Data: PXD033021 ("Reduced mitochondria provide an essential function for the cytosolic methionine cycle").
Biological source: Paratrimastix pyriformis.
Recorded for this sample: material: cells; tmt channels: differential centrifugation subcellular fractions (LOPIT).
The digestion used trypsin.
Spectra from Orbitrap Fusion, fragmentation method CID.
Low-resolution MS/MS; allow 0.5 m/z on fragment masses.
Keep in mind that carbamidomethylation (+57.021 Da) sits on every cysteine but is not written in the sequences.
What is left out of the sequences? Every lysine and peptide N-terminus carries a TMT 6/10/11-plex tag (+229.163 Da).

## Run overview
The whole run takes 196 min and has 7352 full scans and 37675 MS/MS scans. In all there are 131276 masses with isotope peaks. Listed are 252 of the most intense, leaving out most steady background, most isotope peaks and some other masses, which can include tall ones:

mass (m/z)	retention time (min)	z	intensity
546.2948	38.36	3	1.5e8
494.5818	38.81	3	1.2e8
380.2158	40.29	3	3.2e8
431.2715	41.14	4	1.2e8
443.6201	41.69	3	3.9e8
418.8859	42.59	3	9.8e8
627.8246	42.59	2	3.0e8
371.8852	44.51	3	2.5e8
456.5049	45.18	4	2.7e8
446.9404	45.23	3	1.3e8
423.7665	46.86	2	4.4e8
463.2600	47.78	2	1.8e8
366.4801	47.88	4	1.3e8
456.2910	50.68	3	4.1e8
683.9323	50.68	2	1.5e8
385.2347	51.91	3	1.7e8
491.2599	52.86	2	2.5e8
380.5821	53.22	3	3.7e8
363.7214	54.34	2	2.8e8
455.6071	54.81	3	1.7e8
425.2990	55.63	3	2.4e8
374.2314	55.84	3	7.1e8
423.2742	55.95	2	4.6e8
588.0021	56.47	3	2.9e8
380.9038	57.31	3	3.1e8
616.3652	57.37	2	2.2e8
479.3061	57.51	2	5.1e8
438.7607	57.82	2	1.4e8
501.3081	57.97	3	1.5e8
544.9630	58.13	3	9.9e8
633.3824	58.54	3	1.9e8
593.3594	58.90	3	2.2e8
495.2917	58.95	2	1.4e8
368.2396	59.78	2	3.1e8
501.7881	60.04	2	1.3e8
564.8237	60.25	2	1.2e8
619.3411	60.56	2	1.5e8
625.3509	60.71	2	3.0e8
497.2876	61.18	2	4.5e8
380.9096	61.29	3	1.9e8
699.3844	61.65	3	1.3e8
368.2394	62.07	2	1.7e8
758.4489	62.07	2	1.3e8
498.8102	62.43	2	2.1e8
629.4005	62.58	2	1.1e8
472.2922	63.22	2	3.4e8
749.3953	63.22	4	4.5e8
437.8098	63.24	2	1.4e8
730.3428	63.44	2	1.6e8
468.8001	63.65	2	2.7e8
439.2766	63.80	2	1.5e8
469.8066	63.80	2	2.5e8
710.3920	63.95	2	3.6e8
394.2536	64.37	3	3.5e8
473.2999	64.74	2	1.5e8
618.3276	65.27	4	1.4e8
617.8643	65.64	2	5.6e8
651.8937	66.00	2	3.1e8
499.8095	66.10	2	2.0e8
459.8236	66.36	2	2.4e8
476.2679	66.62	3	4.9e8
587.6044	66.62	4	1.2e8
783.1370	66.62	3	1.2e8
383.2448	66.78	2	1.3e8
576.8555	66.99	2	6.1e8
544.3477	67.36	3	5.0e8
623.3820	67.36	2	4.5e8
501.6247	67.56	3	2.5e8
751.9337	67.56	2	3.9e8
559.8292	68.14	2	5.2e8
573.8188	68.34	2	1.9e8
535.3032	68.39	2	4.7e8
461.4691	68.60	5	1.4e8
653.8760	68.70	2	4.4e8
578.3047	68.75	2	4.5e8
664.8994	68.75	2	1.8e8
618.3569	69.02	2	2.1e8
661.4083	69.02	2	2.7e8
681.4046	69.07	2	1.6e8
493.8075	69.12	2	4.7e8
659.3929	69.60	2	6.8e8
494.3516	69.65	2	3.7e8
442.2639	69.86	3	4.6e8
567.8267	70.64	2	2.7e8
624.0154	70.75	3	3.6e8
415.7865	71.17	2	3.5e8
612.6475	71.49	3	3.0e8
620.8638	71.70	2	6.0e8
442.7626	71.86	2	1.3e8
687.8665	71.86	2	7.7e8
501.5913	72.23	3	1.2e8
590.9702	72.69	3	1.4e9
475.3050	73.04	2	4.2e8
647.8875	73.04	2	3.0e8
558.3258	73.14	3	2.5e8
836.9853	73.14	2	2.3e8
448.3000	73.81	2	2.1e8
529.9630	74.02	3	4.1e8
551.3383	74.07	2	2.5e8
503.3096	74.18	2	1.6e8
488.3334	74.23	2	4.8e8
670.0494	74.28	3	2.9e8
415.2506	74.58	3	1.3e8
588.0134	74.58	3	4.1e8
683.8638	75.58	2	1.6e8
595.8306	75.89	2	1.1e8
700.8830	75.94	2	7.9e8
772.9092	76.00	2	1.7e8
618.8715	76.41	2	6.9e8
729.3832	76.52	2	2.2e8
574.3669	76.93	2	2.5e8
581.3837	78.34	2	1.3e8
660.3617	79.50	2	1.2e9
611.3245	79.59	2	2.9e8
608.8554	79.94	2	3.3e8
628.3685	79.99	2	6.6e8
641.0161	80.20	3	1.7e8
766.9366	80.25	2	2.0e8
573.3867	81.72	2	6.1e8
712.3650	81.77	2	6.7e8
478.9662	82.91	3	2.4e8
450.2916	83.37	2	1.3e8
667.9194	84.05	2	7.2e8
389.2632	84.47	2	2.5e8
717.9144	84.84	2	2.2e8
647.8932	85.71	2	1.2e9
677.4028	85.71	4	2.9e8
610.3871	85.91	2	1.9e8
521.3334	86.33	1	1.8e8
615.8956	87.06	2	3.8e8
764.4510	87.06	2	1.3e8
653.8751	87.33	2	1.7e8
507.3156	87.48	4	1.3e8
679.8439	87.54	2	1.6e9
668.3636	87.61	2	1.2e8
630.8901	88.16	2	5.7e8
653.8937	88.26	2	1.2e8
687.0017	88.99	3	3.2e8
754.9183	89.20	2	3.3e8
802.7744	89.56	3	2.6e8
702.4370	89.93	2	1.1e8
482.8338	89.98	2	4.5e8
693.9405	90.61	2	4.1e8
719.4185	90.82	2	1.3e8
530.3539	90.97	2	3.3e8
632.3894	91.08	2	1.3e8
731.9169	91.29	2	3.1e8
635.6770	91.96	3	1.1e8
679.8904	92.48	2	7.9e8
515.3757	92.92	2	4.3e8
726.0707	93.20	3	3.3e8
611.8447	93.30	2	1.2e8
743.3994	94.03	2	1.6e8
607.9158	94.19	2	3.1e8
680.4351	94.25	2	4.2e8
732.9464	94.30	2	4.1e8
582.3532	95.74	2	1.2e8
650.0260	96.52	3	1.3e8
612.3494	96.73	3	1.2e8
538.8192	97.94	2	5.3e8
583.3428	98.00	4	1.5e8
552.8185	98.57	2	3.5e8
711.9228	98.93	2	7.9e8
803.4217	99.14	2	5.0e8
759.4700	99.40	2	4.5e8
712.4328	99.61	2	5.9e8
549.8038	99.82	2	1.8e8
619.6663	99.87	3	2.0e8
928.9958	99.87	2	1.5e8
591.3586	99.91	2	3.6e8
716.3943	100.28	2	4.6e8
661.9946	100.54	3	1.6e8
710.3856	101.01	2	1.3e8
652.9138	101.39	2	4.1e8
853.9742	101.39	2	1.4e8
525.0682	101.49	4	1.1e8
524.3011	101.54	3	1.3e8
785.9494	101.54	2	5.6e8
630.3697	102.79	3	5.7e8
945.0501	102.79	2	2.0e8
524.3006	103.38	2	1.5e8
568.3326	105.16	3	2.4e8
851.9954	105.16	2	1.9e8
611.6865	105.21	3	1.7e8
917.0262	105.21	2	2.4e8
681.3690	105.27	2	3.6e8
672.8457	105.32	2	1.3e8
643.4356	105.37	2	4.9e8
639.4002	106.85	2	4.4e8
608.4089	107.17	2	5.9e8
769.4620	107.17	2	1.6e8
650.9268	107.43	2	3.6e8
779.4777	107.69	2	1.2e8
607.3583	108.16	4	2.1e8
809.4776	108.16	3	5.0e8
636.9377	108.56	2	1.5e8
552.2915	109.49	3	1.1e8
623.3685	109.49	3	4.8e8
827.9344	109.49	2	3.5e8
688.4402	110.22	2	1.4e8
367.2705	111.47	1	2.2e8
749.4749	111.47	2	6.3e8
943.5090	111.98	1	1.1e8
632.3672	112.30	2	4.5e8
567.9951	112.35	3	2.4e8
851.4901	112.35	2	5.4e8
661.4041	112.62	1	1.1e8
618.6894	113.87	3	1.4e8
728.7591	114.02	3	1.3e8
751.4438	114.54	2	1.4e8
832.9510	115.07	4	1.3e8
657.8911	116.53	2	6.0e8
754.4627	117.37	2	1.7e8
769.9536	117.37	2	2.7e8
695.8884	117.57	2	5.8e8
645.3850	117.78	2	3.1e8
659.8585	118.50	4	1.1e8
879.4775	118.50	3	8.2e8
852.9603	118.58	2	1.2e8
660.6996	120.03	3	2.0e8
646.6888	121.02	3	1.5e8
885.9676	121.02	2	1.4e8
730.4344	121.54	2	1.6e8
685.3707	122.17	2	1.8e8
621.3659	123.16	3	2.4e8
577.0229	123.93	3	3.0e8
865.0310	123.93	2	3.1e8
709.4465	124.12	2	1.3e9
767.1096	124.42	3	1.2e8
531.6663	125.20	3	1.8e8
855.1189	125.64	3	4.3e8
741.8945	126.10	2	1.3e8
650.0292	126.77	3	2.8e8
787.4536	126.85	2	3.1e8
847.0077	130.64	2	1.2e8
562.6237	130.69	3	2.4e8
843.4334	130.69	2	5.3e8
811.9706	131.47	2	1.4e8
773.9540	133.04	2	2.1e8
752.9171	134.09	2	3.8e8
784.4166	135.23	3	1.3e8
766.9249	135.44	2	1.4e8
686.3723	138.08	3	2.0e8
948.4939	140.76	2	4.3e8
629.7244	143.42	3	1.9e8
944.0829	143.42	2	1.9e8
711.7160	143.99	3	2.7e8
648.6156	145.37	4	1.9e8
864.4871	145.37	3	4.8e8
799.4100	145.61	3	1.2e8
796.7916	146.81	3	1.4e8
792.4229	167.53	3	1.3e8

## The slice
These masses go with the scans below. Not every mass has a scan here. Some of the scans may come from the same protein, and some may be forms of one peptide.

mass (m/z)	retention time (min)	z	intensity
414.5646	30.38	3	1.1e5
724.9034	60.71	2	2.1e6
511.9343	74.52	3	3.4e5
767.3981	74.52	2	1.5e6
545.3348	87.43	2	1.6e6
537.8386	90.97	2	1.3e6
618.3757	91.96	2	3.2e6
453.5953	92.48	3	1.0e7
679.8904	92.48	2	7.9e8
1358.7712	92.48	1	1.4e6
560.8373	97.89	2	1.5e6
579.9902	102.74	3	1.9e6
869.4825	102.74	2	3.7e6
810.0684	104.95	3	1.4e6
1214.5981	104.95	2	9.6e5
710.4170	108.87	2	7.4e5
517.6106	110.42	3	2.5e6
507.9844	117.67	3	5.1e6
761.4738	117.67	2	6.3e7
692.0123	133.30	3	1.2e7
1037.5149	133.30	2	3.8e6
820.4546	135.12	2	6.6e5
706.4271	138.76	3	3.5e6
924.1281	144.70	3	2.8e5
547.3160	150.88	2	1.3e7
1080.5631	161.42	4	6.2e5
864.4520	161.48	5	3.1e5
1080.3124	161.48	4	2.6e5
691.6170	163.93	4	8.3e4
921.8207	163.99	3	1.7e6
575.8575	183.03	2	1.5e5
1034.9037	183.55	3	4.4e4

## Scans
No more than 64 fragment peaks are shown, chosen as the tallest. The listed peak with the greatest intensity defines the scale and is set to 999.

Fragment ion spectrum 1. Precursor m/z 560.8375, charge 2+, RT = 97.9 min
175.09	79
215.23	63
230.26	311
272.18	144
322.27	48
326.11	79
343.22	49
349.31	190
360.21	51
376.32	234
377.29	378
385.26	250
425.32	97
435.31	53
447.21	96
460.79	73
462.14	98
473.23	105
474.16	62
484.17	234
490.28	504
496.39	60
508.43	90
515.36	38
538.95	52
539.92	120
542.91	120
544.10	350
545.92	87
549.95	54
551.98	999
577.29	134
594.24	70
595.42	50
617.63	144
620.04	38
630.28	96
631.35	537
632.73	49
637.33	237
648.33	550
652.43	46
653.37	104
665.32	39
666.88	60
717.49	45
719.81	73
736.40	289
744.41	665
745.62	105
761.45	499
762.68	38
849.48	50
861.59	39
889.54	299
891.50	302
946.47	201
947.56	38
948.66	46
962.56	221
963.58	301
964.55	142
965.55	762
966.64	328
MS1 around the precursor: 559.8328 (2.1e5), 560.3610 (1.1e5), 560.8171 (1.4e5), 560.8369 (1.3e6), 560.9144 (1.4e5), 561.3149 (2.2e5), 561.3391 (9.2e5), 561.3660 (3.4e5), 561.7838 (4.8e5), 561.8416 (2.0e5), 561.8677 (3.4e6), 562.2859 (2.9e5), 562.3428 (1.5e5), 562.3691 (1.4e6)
Fragment ions: y1 +R = 175.09, y3 +QG = 360.21, y4 +L = 473.23, y5 +A = 544.10, y6 +S = 631.35, y7 +L = 744.41, b1 +F = 377.29, b2 +L = 490.28, b3 +S = 577.29, b4 +A = 648.33, b5 +L = 761.45, b6 +Q = 889.54, b7 +G = 946.47, y3-17 = 343.22, b4-18 = 630.28, a1 = 349.31, a6 = 861.59, p-18^2+ = 551.98, b7 isotope = 947.56
First choice: FLSALQGR (confidence 99%)
From: tryptophan--tRNA ligase (PAPYR_5765, A0ABQ8UH60)

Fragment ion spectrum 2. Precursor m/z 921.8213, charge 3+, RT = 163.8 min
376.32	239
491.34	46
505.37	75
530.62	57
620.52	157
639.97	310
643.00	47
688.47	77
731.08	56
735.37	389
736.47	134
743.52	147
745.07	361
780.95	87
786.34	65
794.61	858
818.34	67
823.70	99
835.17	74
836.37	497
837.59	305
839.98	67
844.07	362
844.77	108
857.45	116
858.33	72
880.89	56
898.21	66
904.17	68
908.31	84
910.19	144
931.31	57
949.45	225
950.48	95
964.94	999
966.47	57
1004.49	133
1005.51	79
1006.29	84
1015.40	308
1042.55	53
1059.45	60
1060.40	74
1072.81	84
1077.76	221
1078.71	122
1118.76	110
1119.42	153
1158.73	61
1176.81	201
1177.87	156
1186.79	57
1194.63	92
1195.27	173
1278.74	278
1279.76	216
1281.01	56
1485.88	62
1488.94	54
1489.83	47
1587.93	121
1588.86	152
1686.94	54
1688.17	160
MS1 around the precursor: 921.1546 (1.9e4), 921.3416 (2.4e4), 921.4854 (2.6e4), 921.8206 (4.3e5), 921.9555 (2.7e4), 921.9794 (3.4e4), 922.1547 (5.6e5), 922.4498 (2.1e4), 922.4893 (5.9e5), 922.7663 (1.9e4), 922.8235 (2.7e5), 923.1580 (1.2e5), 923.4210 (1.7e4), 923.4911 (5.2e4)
Fragment ions: y1 +K = 376.32, y2 +E = 505.37, y3 +D = 620.52, y4 +D = 735.37, y5 +T = 836.37, y6 +L = 949.45, y7 +Q = 1077.76, y8 +V = 1176.81, y11 +PLV = 1485.88, y11^2+ = 743.52, y12^2+ +C = 823.70, y13^2+ +N = 880.89, b4 = 786.34, b5 +A = 857.45, b6 +F = 1004.49, b7 +N = 1118.76, b8 +C = 1278.74, b8^2+ = 639.97, b9^2+ +P = 688.47, b10 +L = 1488.94, b10^2+ = 745.07, b11 +V = 1587.93, b11^2+ = 794.61, b12 +V = 1686.94, b12^2+ = 844.07, b13^2+ +Q = 908.31, b14^2+ +L = 964.94, b15^2+ +T = 1015.40, b16^2+ +D = 1072.81, b18^2+ +DE = 1194.63, y5-18 = 818.34, y7-18 = 1059.45, y8-18 = 1158.73, b12-18^2+ = 835.17, b15-18^2+ = 1006.29, y4 isotope = 736.47, b5 isotope = 858.33, y6 isotope = 950.48, b6 isotope = 1005.51, y7 isotope = 1078.71, y8 isotope = 1177.87, b8 isotope = 1279.76, b10 isotope = 1489.83
First choice: WLQEAFNCPLVVQLTDDEK (confidence 99%)
From: tryptophan--tRNA ligase (PAPYR_5765, A0ABQ8UH60)

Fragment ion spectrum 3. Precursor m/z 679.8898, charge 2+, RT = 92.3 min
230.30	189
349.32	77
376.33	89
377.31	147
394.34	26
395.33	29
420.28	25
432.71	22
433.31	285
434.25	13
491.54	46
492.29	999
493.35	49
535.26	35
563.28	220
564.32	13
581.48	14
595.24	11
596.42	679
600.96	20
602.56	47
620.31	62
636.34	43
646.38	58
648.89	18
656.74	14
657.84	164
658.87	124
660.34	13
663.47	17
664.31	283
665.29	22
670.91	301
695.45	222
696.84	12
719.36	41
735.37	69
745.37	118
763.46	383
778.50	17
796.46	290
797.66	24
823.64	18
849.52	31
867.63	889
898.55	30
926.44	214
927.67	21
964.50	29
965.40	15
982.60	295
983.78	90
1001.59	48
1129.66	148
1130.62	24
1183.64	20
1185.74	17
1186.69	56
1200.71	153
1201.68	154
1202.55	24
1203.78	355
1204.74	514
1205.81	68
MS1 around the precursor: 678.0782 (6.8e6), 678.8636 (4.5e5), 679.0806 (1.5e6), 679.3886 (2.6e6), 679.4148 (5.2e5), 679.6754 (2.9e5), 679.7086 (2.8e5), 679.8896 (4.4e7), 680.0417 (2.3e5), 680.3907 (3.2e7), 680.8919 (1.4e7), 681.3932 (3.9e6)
Fragment ions: y1 +K = 376.33, y2 +G = 433.31, y3 +Y = 596.42, y4 +V = 695.45, y5 +T = 796.46, y6 +A = 867.63, y7 +D = 982.60, b1 +F = 377.31, b2 +D = 492.29, b3 +A = 563.28, b4 +T = 664.31, b5 +V = 763.46, b6 +Y = 926.44, y5-18 = 778.50, y6-18 = 849.52, y7-18 = 964.50, b4-18 = 646.38, b5-18 = 745.37, a1 = 349.32, a3 = 535.26, a4 = 636.34, a5 = 735.37, a6 = 898.55, p-18^2+ = 670.91, y2 isotope = 434.25, b2 isotope = 493.35, b3 isotope = 564.32, b4 isotope = 665.29, y5 isotope = 797.66, y7-18 isotope = 965.40, y7 isotope = 983.78
First choice: FDATVYGK (confidence 99%)
From: 60 ribosomal protein L14 (PAPYR_418, A0ABQ8UZG2)

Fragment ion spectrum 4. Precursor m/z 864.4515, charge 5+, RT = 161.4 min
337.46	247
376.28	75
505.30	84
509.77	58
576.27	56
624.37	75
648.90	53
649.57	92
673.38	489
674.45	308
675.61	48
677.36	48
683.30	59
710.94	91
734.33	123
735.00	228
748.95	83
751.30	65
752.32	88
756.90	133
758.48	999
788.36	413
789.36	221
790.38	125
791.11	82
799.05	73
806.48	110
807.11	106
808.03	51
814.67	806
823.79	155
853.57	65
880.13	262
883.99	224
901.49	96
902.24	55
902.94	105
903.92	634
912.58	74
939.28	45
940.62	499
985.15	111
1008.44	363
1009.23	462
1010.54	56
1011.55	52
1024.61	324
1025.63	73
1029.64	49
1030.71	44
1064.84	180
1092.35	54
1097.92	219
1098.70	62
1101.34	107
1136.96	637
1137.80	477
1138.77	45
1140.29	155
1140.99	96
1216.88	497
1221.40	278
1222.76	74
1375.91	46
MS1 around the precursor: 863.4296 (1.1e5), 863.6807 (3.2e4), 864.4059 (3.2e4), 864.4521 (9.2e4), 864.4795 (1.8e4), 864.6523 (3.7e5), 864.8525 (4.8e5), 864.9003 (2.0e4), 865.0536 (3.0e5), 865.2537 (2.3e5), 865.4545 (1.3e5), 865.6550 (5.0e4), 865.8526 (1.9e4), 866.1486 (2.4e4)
Fragment ions: y1 +K = 376.28, y2 +E = 505.30, y3 +A = 576.27, y4 +P = 673.38, y4^2+ = 337.46, y5 +D = 788.36, y6 +L = 901.49, y7 +Q = 1029.64, y10^2+ +PAV = 648.90, y13^2+ +PFA = 806.48, b17^2+ = 1101.34, b18^2+ +A = 1136.96, b30^3+ = 1140.29, b26^3+ or b15^2+ = 1008.44, y5 isotope = 789.36
First choice: FIALFNEFHADHDLDDAAPAPVAPFAPAVQLDPAEK (confidence 90%)
From: tryptophan--tRNA ligase (PAPYR_5765, A0ABQ8UH60)

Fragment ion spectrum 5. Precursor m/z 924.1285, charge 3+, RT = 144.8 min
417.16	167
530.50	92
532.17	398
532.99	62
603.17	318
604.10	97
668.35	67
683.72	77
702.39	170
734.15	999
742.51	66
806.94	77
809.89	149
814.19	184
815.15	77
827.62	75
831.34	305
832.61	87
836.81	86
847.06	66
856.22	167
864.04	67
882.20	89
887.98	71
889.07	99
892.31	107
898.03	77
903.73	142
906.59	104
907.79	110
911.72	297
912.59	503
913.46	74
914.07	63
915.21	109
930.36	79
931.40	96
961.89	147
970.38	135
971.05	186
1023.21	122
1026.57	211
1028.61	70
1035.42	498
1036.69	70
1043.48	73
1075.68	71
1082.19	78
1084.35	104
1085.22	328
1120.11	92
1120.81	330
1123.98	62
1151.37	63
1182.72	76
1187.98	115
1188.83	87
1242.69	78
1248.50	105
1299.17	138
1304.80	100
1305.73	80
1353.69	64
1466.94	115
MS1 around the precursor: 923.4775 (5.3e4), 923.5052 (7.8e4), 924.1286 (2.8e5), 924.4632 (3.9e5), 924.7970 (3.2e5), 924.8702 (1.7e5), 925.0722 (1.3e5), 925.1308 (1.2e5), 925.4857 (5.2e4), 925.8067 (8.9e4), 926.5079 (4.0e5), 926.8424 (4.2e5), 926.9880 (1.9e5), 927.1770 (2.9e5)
Fragment ions: y3 +QNR = 417.16, y4 +D = 532.17, y5 +A = 603.17, y6 +V = 702.39, y7 +E = 831.34, y8 +V = 930.36, y9 +I = 1043.48, y11 +CT = 1304.80, b6 = 906.59, b8 +EF = 1182.72, b10 +GN = 1353.69, b11 +L = 1466.94, b11^2+ = 734.15, b15^2+ = 970.38, b17^2+ +EV = 1084.35, b18^2+ +A = 1120.11, b17-18^2+ = 1075.68, b12^2+ or y7-17 = 814.19, b7 or b16^2+ = 1035.42, y4 isotope = 532.99, y5 isotope = 604.10, y11 isotope = 1305.73
First choice: TLNYGQEFGNLCTIVEVADQNR (confidence 99%)
From: 60 ribosomal protein L14 (PAPYR_418, A0ABQ8UZG2)

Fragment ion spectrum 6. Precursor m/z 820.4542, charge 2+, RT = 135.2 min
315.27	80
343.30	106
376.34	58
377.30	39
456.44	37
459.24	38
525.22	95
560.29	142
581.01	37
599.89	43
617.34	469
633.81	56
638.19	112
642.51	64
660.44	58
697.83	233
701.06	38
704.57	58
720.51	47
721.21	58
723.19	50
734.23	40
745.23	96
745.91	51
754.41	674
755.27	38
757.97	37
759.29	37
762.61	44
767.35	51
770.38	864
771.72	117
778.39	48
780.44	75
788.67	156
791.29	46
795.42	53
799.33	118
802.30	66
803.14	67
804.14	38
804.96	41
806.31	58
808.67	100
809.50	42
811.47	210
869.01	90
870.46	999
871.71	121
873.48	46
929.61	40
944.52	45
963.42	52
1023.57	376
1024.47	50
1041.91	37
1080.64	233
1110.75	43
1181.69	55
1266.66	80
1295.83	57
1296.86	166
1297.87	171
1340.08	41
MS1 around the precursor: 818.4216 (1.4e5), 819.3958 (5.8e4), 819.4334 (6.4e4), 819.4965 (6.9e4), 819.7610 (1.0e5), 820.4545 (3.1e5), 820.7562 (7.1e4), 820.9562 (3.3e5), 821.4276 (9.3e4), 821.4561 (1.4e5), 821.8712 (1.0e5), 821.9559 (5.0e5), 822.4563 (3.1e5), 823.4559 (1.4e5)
Fragment ions: y4 = 560.29, y6 +PI = 770.38, y9 +PGV = 1023.57, y11 +GT = 1181.69, b3 +ASA = 459.24, b5 +GT = 617.34, b8 +PGV = 870.46, b10 +PI = 1080.64, b11 +W = 1266.66, p-18^2+ = 811.47, y9 isotope = 1024.47
First choice: ASAGTPGVPIWQIN (confidence 99%)
From: Periodic tryptophan protein 1 (PAPYR_5150, A0ABQ8UIM8)

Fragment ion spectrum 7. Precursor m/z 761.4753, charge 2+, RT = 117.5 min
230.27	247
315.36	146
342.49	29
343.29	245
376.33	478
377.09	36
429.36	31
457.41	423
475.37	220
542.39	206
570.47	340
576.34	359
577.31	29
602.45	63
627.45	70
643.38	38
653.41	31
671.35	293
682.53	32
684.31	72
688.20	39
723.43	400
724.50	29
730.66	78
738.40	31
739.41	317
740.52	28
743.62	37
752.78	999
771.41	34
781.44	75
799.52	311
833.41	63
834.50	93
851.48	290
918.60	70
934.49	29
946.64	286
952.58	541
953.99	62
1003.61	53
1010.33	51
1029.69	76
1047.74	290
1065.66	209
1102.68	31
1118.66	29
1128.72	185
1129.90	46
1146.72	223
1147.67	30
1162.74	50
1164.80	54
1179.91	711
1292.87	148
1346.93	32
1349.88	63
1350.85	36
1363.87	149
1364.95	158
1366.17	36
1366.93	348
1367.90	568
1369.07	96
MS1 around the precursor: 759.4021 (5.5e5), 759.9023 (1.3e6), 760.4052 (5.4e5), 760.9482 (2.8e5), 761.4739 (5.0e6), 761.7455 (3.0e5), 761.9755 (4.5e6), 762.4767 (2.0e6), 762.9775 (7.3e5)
Fragment ions: y1 +K = 376.33, y2 +V = 475.37, y3 +T = 576.34, y4 +F = 723.43, y5 +Q = 851.48, y6 +T = 952.58, y7 +L = 1065.66, y8 +N = 1179.91, b1 +I = 343.29, b2 +N = 457.41, b3 +L = 570.47, b4 +T = 671.35, b5 +Q = 799.52, b6 +F = 946.64, b8 +TV = 1146.72, y5-18 = 833.41, y5-17 = 834.50, y6-18 = 934.49, y8-17 = 1162.74, b4-18 = 653.41, b5-18 = 781.44, b7-18 = 1029.69, b8-18 = 1128.72, a1 = 315.36, a2 = 429.36, a3 = 542.39, a4 = 643.38, a6 = 918.60, a8 = 1118.66, b7 or y7-18 = 1047.74, p-18^2+ = 752.78, y3 isotope = 577.31, y4 isotope = 724.50, b8-18 isotope = 1129.90, b8 isotope = 1147.67
First choice: INLTQFTVK (confidence 99%)
From: 60 ribosomal protein L14 (PAPYR_418, A0ABQ8UZG2)

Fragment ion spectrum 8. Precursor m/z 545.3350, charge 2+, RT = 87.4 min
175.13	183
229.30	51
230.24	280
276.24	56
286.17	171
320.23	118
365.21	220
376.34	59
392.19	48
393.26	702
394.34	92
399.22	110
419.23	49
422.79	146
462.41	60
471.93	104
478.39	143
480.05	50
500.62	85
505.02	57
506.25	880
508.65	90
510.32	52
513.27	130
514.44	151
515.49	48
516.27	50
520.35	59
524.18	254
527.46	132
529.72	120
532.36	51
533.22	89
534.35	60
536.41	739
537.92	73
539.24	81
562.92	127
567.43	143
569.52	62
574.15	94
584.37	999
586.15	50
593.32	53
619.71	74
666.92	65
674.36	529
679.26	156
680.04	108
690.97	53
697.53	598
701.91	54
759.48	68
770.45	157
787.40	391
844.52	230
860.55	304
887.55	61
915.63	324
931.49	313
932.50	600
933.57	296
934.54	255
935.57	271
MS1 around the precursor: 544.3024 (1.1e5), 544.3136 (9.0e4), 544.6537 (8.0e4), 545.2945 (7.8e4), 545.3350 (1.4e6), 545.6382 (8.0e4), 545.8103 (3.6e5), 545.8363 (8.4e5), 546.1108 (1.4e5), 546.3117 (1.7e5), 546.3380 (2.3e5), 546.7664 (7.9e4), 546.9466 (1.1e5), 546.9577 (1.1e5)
Fragment ions: y1 +R = 175.13, y6 = 584.37, y7 +I = 697.53, b1 +Y = 393.26, b2 +I = 506.25, b4 +PA = 674.36, b5 +L = 787.40, b6 +G = 844.52, b7 +A = 915.63, y3-17 = 286.17, y4-17 = 399.22, y6-17 = 567.43, a1 = 365.21, a2 = 478.39, a5 = 759.48, a7 = 887.55, p-18^2+ = 536.41, b1 isotope = 394.34
First choice: YIPALGAR (confidence 99%)
From: Carboxypeptidase (PAPYR_2664, A0ABQ8UVR2)

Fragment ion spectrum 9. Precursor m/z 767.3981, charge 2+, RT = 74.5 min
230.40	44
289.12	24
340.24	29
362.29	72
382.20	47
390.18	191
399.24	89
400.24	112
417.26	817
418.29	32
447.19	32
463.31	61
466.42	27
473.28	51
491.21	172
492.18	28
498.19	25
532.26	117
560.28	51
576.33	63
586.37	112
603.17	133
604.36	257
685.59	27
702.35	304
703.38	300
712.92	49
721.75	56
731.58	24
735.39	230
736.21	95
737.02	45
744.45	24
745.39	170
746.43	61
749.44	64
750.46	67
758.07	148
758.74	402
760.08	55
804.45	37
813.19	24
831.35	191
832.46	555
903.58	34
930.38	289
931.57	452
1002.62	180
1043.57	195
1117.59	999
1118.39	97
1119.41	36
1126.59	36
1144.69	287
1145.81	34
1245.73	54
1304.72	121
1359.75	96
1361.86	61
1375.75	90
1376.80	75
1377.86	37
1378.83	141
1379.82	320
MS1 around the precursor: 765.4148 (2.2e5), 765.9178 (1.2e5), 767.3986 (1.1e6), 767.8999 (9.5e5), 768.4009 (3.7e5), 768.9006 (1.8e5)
Relative to scan 5, this peptide measures about 1236.58 Da lighter. The peaks in common include that scan's y3, y4, y5, y6, y7, y8 and y9.
Fragment ions: y2 +NR = 289.12, y3 +Q = 417.26, y4 +D = 532.26, y5 +A = 603.17, y6 +V = 702.35, y7 +E = 831.35, y8 +V = 930.38, y9 +I = 1043.57, y10 +T = 1144.69, b1 +C = 390.18, b2 +T = 491.21, b3 +I = 604.36, b5 +VE = 832.46, b6 +V = 931.57, b7 +A = 1002.62, b8 +D = 1117.59, b9 +Q = 1245.73, b10 +N = 1359.75, y3-18 = 399.24, y3-17 = 400.24, y10-18 = 1126.59, b2-18 = 473.28, b3-18 = 586.37, a1 = 362.29, a2 = 463.31, a3 = 576.33, a5 = 804.45, a6 = 903.58, p-18^2+ = 758.74, y3 isotope = 418.29, b2 isotope = 492.18, b8 isotope = 1118.39, y10 isotope = 1145.81
First choice: CTIVEVADQNR (confidence 99%)
From: 60 ribosomal protein L14 (PAPYR_418, A0ABQ8UZG2)

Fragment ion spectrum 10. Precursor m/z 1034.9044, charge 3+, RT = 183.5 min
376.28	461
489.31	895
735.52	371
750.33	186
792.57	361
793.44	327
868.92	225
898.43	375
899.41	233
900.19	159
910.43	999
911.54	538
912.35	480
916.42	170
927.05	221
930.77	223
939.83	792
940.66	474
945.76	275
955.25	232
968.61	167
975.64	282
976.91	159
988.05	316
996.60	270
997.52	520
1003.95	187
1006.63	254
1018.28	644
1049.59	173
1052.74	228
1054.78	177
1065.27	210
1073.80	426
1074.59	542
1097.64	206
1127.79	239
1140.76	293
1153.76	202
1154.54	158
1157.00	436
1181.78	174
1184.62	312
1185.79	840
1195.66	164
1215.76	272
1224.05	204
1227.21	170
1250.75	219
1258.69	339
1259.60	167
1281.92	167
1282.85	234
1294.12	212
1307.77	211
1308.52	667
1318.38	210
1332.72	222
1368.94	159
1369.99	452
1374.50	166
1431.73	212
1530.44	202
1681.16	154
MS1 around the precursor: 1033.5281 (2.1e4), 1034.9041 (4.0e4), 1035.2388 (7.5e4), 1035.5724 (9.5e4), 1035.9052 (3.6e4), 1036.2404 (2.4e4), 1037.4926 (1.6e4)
Fragment ions: y1 +K = 376.28, y2 +L = 489.31, y4 +FV = 735.52, y5 +G = 792.57, y7 +LF = 1052.74, y8 +T = 1153.76, y9 +Q = 1281.92, y16^2+ = 1003.95, b5 = 750.33, b7 +FV = 996.60, b8 +T = 1097.64, b16^2+ = 975.64, b22^2+ = 1307.77, y22-18^2+ = 1318.38, b18-18^2+ = 1073.80, b9 or b20^2+ = 1184.62
First choice: GYSNVFVTSPSPENLQTLFGFVLK (confidence 99%)
From: RNA cytidine acetyltransferase (PAPYR_794, A0ABQ8UW18)

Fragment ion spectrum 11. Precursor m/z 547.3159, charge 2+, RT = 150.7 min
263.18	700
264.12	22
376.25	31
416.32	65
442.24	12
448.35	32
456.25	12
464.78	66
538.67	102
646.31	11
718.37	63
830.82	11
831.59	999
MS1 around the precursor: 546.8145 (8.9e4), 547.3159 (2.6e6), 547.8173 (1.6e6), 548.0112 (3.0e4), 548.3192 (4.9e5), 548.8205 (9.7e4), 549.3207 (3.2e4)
Fragment ions: y2 +PF = 263.18, y3 +L = 376.25, b2 +AF = 448.35, b5 +VGN = 718.37, b6 +L = 831.59, p-18^2+ = 538.67
First choice: AFVGNLPF (confidence 85%)
From: RRM domain-containing protein (PAPYR_2033, A0ABQ8UUN9)

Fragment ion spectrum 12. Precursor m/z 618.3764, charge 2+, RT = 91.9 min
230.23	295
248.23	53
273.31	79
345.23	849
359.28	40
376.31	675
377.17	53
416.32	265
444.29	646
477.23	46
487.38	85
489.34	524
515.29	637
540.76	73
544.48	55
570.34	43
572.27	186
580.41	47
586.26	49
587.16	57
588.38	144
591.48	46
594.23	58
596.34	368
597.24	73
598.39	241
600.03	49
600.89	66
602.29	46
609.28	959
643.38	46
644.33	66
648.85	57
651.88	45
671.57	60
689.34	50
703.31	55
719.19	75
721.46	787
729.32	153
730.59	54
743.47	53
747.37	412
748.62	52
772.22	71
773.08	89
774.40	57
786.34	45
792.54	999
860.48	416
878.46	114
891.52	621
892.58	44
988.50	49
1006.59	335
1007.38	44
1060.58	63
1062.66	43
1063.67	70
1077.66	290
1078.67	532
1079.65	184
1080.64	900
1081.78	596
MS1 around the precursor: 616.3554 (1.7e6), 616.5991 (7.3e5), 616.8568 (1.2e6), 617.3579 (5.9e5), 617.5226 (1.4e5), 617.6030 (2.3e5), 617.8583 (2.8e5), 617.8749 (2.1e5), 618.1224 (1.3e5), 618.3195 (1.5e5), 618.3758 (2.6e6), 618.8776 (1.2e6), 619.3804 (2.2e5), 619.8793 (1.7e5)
Fragment ions: y1 +K = 376.31, y2 +L = 489.34, y4 +TM = 721.46, y5 +A = 792.54, y6 +V = 891.52, b1 +D = 345.23, b2 +V = 444.29, b3 +A = 515.29, b5 +TM = 747.37, b6 +L = 860.48, y1-17 = 359.28, y5-18 = 774.40, b4-18 = 598.39, b5-18 = 729.32, a2 = 416.32, a3 = 487.38, a4 = 588.38, p-18^2+ = 609.28, y1 isotope = 377.17, y6 isotope = 892.58
First choice: DVATMLK (confidence 98%)
From: tryptophan--tRNA ligase (PAPYR_5765, A0ABQ8UH60)

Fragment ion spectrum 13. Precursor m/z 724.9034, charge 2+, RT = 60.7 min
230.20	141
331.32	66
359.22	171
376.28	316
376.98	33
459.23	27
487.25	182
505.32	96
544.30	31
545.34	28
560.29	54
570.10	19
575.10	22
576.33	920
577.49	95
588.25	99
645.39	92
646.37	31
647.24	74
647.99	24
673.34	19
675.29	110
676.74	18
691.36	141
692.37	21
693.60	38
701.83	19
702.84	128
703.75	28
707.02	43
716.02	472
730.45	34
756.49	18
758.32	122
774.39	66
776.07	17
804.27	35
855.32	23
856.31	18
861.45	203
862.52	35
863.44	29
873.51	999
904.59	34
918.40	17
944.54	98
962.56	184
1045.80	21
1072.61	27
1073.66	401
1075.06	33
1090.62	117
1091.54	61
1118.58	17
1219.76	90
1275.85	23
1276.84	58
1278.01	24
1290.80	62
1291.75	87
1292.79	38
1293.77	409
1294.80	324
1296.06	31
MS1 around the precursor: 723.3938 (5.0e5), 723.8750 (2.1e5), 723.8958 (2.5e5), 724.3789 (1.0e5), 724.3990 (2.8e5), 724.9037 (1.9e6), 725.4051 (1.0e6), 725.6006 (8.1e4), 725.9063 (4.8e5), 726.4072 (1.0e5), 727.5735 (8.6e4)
Fragment ions: y1 +K = 376.28, y2 +E = 505.32, y3 +A = 576.33, y4 +D = 691.36, y6 +GL = 861.45, y7 +T = 962.56, y8 +Q = 1090.62, b1 +E = 359.22, b2 +Q = 487.25, b3 +T = 588.25, b4 +G = 645.39, b5 +L = 758.32, b6 +D = 873.51, b7 +A = 944.54, b8 +E = 1073.66, y4-18 = 673.34, y8-18 = 1072.61, a1 = 331.32, a2 = 459.23, a3 = 560.29, a5 = 730.45, p-18^2+ = 716.02, y3 isotope = 577.49, b4 isotope = 646.37, y4 isotope = 692.37, y6 isotope = 862.52, y8 isotope = 1091.54
First choice: EQTGLDAEK (confidence 99%)
From: Pre-mRNA-processing factor 17 (PAPYR_11508, A0ABQ8U971)

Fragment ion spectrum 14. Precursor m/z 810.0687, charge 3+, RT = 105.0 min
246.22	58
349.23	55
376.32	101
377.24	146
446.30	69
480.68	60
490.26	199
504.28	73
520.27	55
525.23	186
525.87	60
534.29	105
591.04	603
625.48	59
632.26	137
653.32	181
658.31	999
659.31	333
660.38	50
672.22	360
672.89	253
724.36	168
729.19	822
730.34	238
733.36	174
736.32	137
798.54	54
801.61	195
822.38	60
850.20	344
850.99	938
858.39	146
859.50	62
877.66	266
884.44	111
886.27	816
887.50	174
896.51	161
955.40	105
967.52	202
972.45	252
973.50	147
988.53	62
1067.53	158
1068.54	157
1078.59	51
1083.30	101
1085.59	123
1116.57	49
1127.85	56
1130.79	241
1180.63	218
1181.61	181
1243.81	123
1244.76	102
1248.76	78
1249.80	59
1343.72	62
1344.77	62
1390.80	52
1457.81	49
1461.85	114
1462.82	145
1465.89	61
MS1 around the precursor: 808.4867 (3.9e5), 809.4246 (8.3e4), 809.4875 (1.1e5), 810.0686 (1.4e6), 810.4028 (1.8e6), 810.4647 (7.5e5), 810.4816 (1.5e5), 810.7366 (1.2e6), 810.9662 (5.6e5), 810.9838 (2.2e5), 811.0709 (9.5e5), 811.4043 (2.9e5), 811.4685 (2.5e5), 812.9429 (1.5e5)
Fragment ions: y2 +AR = 246.22, y4 +SI = 446.30, y6 +PD = 658.31, y8 +EA = 858.39, y9 +N = 972.45, y10 +L = 1085.59, y11 +Y = 1248.76, b6 = 822.38, b9 +SSA = 1067.53, b10 +I = 1180.63, b10^2+ = 591.04, b11^2+ +Y = 672.22, b14^2+ +LNE = 850.20, b15^2+ +A = 886.27, b20^2+ = 1127.85, b19-18^2+ = 1083.30, y10-18^2+ or b9^2+ = 534.29, y7 or b12^2+ = 729.19, y18^2+ or y9-17 = 955.40, y6 isotope = 659.31, y8 isotope = 859.50, y9 isotope = 973.50, b10 isotope = 1181.61, y11 isotope = 1249.80
First choice: MSASSESSAIYLNEAPDSIAR (confidence 99%)
From: tryptophan--tRNA ligase (PAPYR_5765, A0ABQ8UH60)

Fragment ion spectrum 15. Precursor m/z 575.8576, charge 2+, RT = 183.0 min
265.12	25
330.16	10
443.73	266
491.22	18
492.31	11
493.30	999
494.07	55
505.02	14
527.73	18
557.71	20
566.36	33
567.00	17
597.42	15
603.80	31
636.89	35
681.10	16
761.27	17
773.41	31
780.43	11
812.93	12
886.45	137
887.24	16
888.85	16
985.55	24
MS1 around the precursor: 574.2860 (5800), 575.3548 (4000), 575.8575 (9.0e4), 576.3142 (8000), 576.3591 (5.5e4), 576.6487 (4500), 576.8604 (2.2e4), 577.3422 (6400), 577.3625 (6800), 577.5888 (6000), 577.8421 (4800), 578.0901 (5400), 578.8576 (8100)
Fragment ions: y2 +VF = 265.12, b5 = 773.41, b6 +L = 886.45, b7 +V = 985.55
First choice: LLGPYLVF (confidence 75%)
From: RNA cytidine acetyltransferase (PAPYR_794, A0ABQ8UW18), if the peptide is right

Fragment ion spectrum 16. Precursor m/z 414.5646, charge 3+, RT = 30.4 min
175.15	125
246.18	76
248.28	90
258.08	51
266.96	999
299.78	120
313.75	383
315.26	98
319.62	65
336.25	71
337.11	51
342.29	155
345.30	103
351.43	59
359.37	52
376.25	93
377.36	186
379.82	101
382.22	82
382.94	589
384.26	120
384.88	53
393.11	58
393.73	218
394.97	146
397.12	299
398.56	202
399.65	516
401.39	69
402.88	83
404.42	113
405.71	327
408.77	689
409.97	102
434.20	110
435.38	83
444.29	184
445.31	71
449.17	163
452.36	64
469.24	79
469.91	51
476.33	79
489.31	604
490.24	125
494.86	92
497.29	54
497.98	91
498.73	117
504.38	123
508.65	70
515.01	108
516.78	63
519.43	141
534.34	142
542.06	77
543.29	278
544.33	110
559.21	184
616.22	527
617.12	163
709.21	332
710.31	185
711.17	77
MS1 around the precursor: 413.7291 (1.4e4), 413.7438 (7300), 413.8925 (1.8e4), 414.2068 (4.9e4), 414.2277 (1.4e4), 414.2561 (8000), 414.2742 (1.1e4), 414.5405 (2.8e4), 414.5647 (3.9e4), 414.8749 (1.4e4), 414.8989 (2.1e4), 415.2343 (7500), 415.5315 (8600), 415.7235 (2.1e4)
Fragment ions: y1 +R = 175.15, y2 +A = 246.18, y3 +V = 345.30, y4 +V = 444.29, y6 +GD = 616.22, y7^2+ +H = 377.36, b3 +TSA = 489.31, b4^2+ +H = 313.75, b5^2+ +G = 342.29, b6^2+ +D = 399.65, b7^2+ +V = 449.17, b8^2+ +V = 498.73, b9^2+ +A = 534.34, p-18^3+ = 408.77, y4 isotope = 445.31, b3 isotope = 490.24, y6 isotope = 617.12
First choice: TSAHGDVVAR (confidence 99%)
From: RNA cytidine acetyltransferase (PAPYR_794, A0ABQ8UW18)

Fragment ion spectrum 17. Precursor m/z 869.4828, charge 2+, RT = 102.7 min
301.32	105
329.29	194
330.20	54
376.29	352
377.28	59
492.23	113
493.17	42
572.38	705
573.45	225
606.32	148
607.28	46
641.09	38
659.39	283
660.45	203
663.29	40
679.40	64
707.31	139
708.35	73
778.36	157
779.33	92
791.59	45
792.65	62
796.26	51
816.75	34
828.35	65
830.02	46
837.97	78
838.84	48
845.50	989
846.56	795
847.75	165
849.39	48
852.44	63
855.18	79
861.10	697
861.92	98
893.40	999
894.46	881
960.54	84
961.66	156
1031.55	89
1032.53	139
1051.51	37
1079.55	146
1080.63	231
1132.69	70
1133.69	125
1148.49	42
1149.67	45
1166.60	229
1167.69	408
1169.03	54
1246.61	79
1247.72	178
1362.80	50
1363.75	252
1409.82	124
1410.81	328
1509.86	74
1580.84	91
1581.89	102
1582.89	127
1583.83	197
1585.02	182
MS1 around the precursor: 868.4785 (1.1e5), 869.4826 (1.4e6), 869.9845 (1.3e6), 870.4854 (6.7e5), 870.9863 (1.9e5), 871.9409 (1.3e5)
Fragment ions: y1 +K = 376.29, y3 +PV = 572.38, y4 +S = 659.39, y5 +W = 845.50, y6 +D = 960.54, y7 +A = 1031.55, y8 +T = 1132.69, y10 +YN = 1409.82, b1 +V = 329.29, b2 +Y = 492.23, b3 +N = 606.32, b4 +T = 707.31, b5 +A = 778.36, b6 +D = 893.40, b7 +W = 1079.55, b8 +S = 1166.60, b10 +PV = 1362.80, b8-18 = 1148.49, b8-17 = 1149.67, a1 = 301.32, a4 = 679.40, a7 = 1051.51, y1 isotope = 377.28, b2 isotope = 493.17, y3 isotope = 573.45, b3 isotope = 607.28, b4 isotope = 708.35, b5 isotope = 779.33
First choice: VYNTADWSPVK (confidence 99%)
From: Periodic tryptophan protein 1 (PAPYR_5150, A0ABQ8UIM8)

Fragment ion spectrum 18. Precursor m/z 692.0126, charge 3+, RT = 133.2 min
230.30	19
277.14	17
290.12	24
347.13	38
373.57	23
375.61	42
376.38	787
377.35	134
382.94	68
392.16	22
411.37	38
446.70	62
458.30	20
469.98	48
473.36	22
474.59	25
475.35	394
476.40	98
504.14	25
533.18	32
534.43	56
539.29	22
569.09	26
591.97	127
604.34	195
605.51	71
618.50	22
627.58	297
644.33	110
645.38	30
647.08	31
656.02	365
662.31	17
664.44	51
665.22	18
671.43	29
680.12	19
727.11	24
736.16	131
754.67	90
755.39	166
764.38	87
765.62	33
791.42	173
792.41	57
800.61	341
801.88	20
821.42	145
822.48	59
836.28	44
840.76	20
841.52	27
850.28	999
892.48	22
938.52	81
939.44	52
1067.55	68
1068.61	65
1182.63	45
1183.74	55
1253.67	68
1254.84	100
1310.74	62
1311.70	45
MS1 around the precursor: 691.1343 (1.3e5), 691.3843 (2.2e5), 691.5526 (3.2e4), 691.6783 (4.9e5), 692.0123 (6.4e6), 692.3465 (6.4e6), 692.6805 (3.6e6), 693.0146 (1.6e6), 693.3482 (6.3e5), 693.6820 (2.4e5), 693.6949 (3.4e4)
Fragment ions: y1 +K = 376.38, y2 +V = 475.35, y3 +E = 604.34, y4 +C = 764.38, y5 +G = 821.42, y5^2+ = 411.37, y6 +A = 892.48, b2 +DL = 458.30, b4 +GE = 644.33, b5 +F = 791.42, b6 +F = 938.52, b7 +E = 1067.55, b7^2+ = 534.43, b8 +D = 1182.63, b8^2+ = 591.97, b9 +A = 1253.67, b9^2+ = 627.58, b10 +G = 1310.74, b10^2+ = 656.02, b11^2+ +C = 736.16, b12^2+ +E = 800.61, b13^2+ +V = 850.28, y1 isotope = 377.35, y2 isotope = 476.40, y3 isotope = 605.51, b4 isotope = 645.38, b5 isotope = 792.41, y5 isotope = 822.48, b6 isotope = 939.44, b10 isotope = 1311.70
First choice: DLGEFFEDAGCEVK (confidence 99%)
From: RRM domain-containing protein (PAPYR_2033, A0ABQ8UUN9)

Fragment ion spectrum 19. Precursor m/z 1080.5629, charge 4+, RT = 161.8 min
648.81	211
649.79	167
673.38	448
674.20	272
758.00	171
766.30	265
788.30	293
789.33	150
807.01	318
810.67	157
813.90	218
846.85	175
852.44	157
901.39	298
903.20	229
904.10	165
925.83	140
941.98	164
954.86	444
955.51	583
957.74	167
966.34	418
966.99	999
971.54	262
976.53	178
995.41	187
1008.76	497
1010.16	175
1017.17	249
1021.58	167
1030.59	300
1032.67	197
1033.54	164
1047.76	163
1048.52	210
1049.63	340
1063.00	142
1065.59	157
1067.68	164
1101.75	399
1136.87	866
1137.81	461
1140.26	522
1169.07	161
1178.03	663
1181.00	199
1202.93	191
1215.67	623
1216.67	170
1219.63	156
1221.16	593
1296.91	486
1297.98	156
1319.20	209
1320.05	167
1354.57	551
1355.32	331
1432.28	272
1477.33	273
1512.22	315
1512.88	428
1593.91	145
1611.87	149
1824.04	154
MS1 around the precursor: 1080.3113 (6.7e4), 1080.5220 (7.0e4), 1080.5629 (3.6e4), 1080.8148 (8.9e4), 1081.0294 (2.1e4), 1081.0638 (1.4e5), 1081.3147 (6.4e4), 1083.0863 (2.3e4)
Against scan 4, the neutral mass is about 1.00 Da heavier. Shared peaks include scan 4's b17^2+, b18^2+, b30^3+, y4, y5, y6 and y10^2+.
Fragment ions: y4 = 673.38, y5 +D = 788.30, y6 +L = 901.39, y10 = 1296.91, y10^2+ = 648.81, y12^2+ +FA = 758.00, y13 +P = 1611.87, b7 = 1065.59, b17^2+ = 1101.75, b18^2+ +A = 1136.87, b20^2+ +PA = 1221.16, b21^3+ +P = 846.85, b22^2+ +V = 1319.20, b23^2+ +A = 1354.57, b26^2+ +PFA = 1512.22, b30^3+ = 1140.26, b31^3+ +L = 1178.03, b32^2+ +D = 1824.04, y13-18 = 1593.91, b7-17 = 1048.52, b26^3+ or b15^2+ = 1008.76, y5 isotope = 789.33, y10 isotope = 1297.98
First choice: FIALFN[Deamidated]EFHADHDLDDAAPAPVAPFAPAVQLDPAEK (confidence 70%); else FIALFNEFHADHDLDDAAPAPVAPFAPAVQLDPAEK at M+1 (confidence 10%)
From: tryptophan--tRNA ligase (PAPYR_5765, A0ABQ8UH60), if the peptide is right

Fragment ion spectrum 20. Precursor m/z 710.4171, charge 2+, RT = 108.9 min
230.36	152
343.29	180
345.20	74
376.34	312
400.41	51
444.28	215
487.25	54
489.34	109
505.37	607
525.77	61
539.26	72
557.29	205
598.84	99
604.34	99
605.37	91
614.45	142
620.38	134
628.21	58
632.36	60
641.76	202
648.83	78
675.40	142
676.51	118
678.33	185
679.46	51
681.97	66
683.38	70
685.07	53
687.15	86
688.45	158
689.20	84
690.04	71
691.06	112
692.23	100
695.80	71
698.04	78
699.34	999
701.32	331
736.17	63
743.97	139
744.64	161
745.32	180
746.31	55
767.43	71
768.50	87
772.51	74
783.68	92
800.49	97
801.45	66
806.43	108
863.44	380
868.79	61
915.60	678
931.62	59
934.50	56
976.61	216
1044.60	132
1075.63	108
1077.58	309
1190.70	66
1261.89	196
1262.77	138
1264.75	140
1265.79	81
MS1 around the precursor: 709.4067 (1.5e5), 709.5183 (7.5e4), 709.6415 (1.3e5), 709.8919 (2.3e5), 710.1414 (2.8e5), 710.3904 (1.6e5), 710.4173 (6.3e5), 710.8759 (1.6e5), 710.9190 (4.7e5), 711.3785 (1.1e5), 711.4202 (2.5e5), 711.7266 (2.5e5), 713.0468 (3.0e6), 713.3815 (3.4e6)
Fragment ions: y1 +K = 376.34, y2 +E = 505.37, y3 +D = 620.38, y4 +W = 806.43, y5 +G = 863.44, y6 +I = 976.61, y7 +T = 1077.58, b1 +L = 343.29, b2 +T = 444.28, b3 +I = 557.29, b4 +G = 614.45, b5 +W = 800.49, b6 +D = 915.60, b7 +E = 1044.60, y2-18 = 487.25, a5 = 772.51, p-18^2+ = 701.32
First choice: LTIGWDEK (confidence 99%)
From: Uncharacterized protein (PAPYR_5867, A0ABQ8UGU5)

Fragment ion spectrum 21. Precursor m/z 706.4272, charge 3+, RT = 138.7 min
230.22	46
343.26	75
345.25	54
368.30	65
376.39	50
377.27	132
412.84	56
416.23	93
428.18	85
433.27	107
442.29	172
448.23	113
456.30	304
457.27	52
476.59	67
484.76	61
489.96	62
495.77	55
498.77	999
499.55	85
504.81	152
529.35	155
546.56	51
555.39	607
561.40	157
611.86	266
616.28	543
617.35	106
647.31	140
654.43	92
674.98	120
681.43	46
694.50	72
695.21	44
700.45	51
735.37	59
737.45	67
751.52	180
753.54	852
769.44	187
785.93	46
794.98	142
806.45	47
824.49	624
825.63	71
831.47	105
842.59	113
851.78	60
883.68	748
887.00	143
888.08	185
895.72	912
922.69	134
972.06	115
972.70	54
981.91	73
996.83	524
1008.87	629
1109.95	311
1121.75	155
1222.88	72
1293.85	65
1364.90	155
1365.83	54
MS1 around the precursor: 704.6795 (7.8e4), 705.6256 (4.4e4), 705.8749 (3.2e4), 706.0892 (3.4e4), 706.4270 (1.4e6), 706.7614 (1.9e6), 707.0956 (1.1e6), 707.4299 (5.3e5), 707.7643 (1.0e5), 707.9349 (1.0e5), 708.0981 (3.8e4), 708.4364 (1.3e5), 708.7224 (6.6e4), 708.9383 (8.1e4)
Fragment ions: y3 +AVR = 345.25, y4 +A = 416.23, y5 +L = 529.35, y6 +S = 616.28, y7 +H = 753.54, y7^2+ = 377.27, y8 +A = 824.49, y8^2+ = 412.84, y9 +A = 895.72, y9^2+ = 448.23, y10 +L = 1008.87, y10^2+ = 504.81, y11 +L = 1121.75, y11^2+ = 561.40, y13^2+ +NL = 674.98, y16^2+ +PTD = 831.47, y17^2+ +L = 888.08, b1 +I = 343.26, b2 +L = 456.30, b4 +PT = 654.43, b5 +D = 769.44, b6 +N = 883.68, b6^2+ = 442.29, b7 +L = 996.83, b8 +L = 1109.95, b9 +L = 1222.88, b9^2+ = 611.86, b10 +A = 1293.85, b10^2+ = 647.31, b11 +A = 1364.90, b13^2+ +HS = 794.98, b14^2+ +L = 851.78, b15^2+ +A = 887.00, b16^2+ +A = 922.69, b17^2+ +V = 972.06, y7-18 = 735.37, y8-18 = 806.45, b14-18^2+ = 842.59, b12^2+ or b5-18 = 751.52, b2 isotope = 457.27, y6 isotope = 617.35, y8 isotope = 825.63, b11 isotope = 1365.83
First choice: ILPTDNLLLAAHSLAAVR (confidence 99%)
From: Periodic tryptophan protein 1 (PAPYR_5150, A0ABQ8UIM8)

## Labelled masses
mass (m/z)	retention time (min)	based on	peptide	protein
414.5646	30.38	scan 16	TSAHGDVVAR	RNA cytidine acetyltransferase (A0ABQ8UW18)
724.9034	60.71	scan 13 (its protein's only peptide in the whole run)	EQTGLDAEK	Pre-mRNA-processing factor 17 (A0ABQ8U971) (rests on one peptide)
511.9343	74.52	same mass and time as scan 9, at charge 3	CTIVEVADQNR	60 ribosomal protein L14 (A0ABQ8UZG2)
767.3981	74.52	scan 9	CTIVEVADQNR	60 ribosomal protein L14 (A0ABQ8UZG2)
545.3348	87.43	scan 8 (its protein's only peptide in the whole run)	YIPALGAR	Carboxypeptidase (A0ABQ8UVR2) (rests on one peptide)
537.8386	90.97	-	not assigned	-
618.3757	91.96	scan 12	DVATMLK	tryptophan--tRNA ligase (A0ABQ8UH60)
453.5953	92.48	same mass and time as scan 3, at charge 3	FDATVYGK	60 ribosomal protein L14 (A0ABQ8UZG2)
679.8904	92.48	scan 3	FDATVYGK	60 ribosomal protein L14 (A0ABQ8UZG2)
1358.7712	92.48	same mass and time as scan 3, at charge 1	FDATVYGK	60 ribosomal protein L14 (A0ABQ8UZG2)
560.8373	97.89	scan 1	FLSALQGR	tryptophan--tRNA ligase (A0ABQ8UH60)
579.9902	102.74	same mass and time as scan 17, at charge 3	VYNTADWSPVK	Periodic tryptophan protein 1 (A0ABQ8UIM8)
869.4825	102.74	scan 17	VYNTADWSPVK	Periodic tryptophan protein 1 (A0ABQ8UIM8)
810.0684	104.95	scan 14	MSASSESSAIYLNEAPDSIAR	tryptophan--tRNA ligase (A0ABQ8UH60)
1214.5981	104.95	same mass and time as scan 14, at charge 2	MSASSESSAIYLNEAPDSIAR	tryptophan--tRNA ligase (A0ABQ8UH60)
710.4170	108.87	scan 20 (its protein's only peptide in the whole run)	LTIGWDEK	Uncharacterized protein (A0ABQ8UGU5) (rests on one peptide)
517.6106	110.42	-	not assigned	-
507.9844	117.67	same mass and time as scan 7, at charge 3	INLTQFTVK	60 ribosomal protein L14 (A0ABQ8UZG2)
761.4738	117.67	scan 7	INLTQFTVK	60 ribosomal protein L14 (A0ABQ8UZG2)
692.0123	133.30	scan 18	DLGEFFEDAGCEVK	RRM domain-containing protein (A0ABQ8UUN9)
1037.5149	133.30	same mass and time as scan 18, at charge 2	DLGEFFEDAGCEVK	RRM domain-containing protein (A0ABQ8UUN9)
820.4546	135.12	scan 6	ASAGTPGVPIWQIN	Periodic tryptophan protein 1 (A0ABQ8UIM8)
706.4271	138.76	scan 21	ILPTDNLLLAAHSLAAVR	Periodic tryptophan protein 1 (A0ABQ8UIM8)
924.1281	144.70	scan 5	TLNYGQEFGNLCTIVEVADQNR	60 ribosomal protein L14 (A0ABQ8UZG2)
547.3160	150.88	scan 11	AFVGNLPF	RRM domain-containing protein (A0ABQ8UUN9)
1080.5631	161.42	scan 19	FIALFN[Deamidated]EFHADHDLDDAAPAPVAPFAPAVQLDPAEK (uncertain)	tryptophan--tRNA ligase (A0ABQ8UH60), if the peptide is right
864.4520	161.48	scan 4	FIALFNEFHADHDLDDAAPAPVAPFAPAVQLDPAEK	tryptophan--tRNA ligase (A0ABQ8UH60)
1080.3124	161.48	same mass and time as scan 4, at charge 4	FIALFNEFHADHDLDDAAPAPVAPFAPAVQLDPAEK	tryptophan--tRNA ligase (A0ABQ8UH60)
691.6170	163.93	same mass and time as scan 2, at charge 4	WLQEAFNCPLVVQLTDDEK	tryptophan--tRNA ligase (A0ABQ8UH60)
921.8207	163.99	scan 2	WLQEAFNCPLVVQLTDDEK	tryptophan--tRNA ligase (A0ABQ8UH60)
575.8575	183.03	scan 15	LLGPYLVF (uncertain)	RNA cytidine acetyltransferase (A0ABQ8UW18), if the peptide is right
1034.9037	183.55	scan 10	GYSNVFVTSPSPENLQTLFGFVLK	RNA cytidine acetyltransferase (A0ABQ8UW18)

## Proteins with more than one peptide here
- Scans 1, 2, 4, 12 and 14: 5 peptides of tryptophan--tRNA ligase (PAPYR_5765, A0ABQ8UH60). These scans cover residues 102-120, 281-287, 298-305, 309-329 and 497-532 of its 2800 residues. Scan 19 may belong here too.
- Scans 3, 5, 7 and 9: 4 peptides of 60 ribosomal protein L14 (PAPYR_418, A0ABQ8UZG2). These scans cover residues 14-35, 53-61 and 84-91 of its 123 residues.
- Scans 6, 17 and 21: 3 peptides of Periodic tryptophan protein 1 (PAPYR_5150, A0ABQ8UIM8). These scans cover residues 114-131, 371-384 and 459-469 of its 497 residues.
- Scans 10 and 16: 2 peptides of RNA cytidine acetyltransferase (PAPYR_794, A0ABQ8UW18). These scans cover residues 127-136 and 296-319 of its 647 residues. Scan 15 may belong here too.
- Scans 11 and 18: 2 peptides of RRM domain-containing protein (PAPYR_2033, A0ABQ8UUN9). These scans cover residues 168-175 and 181-194 of its 281 residues.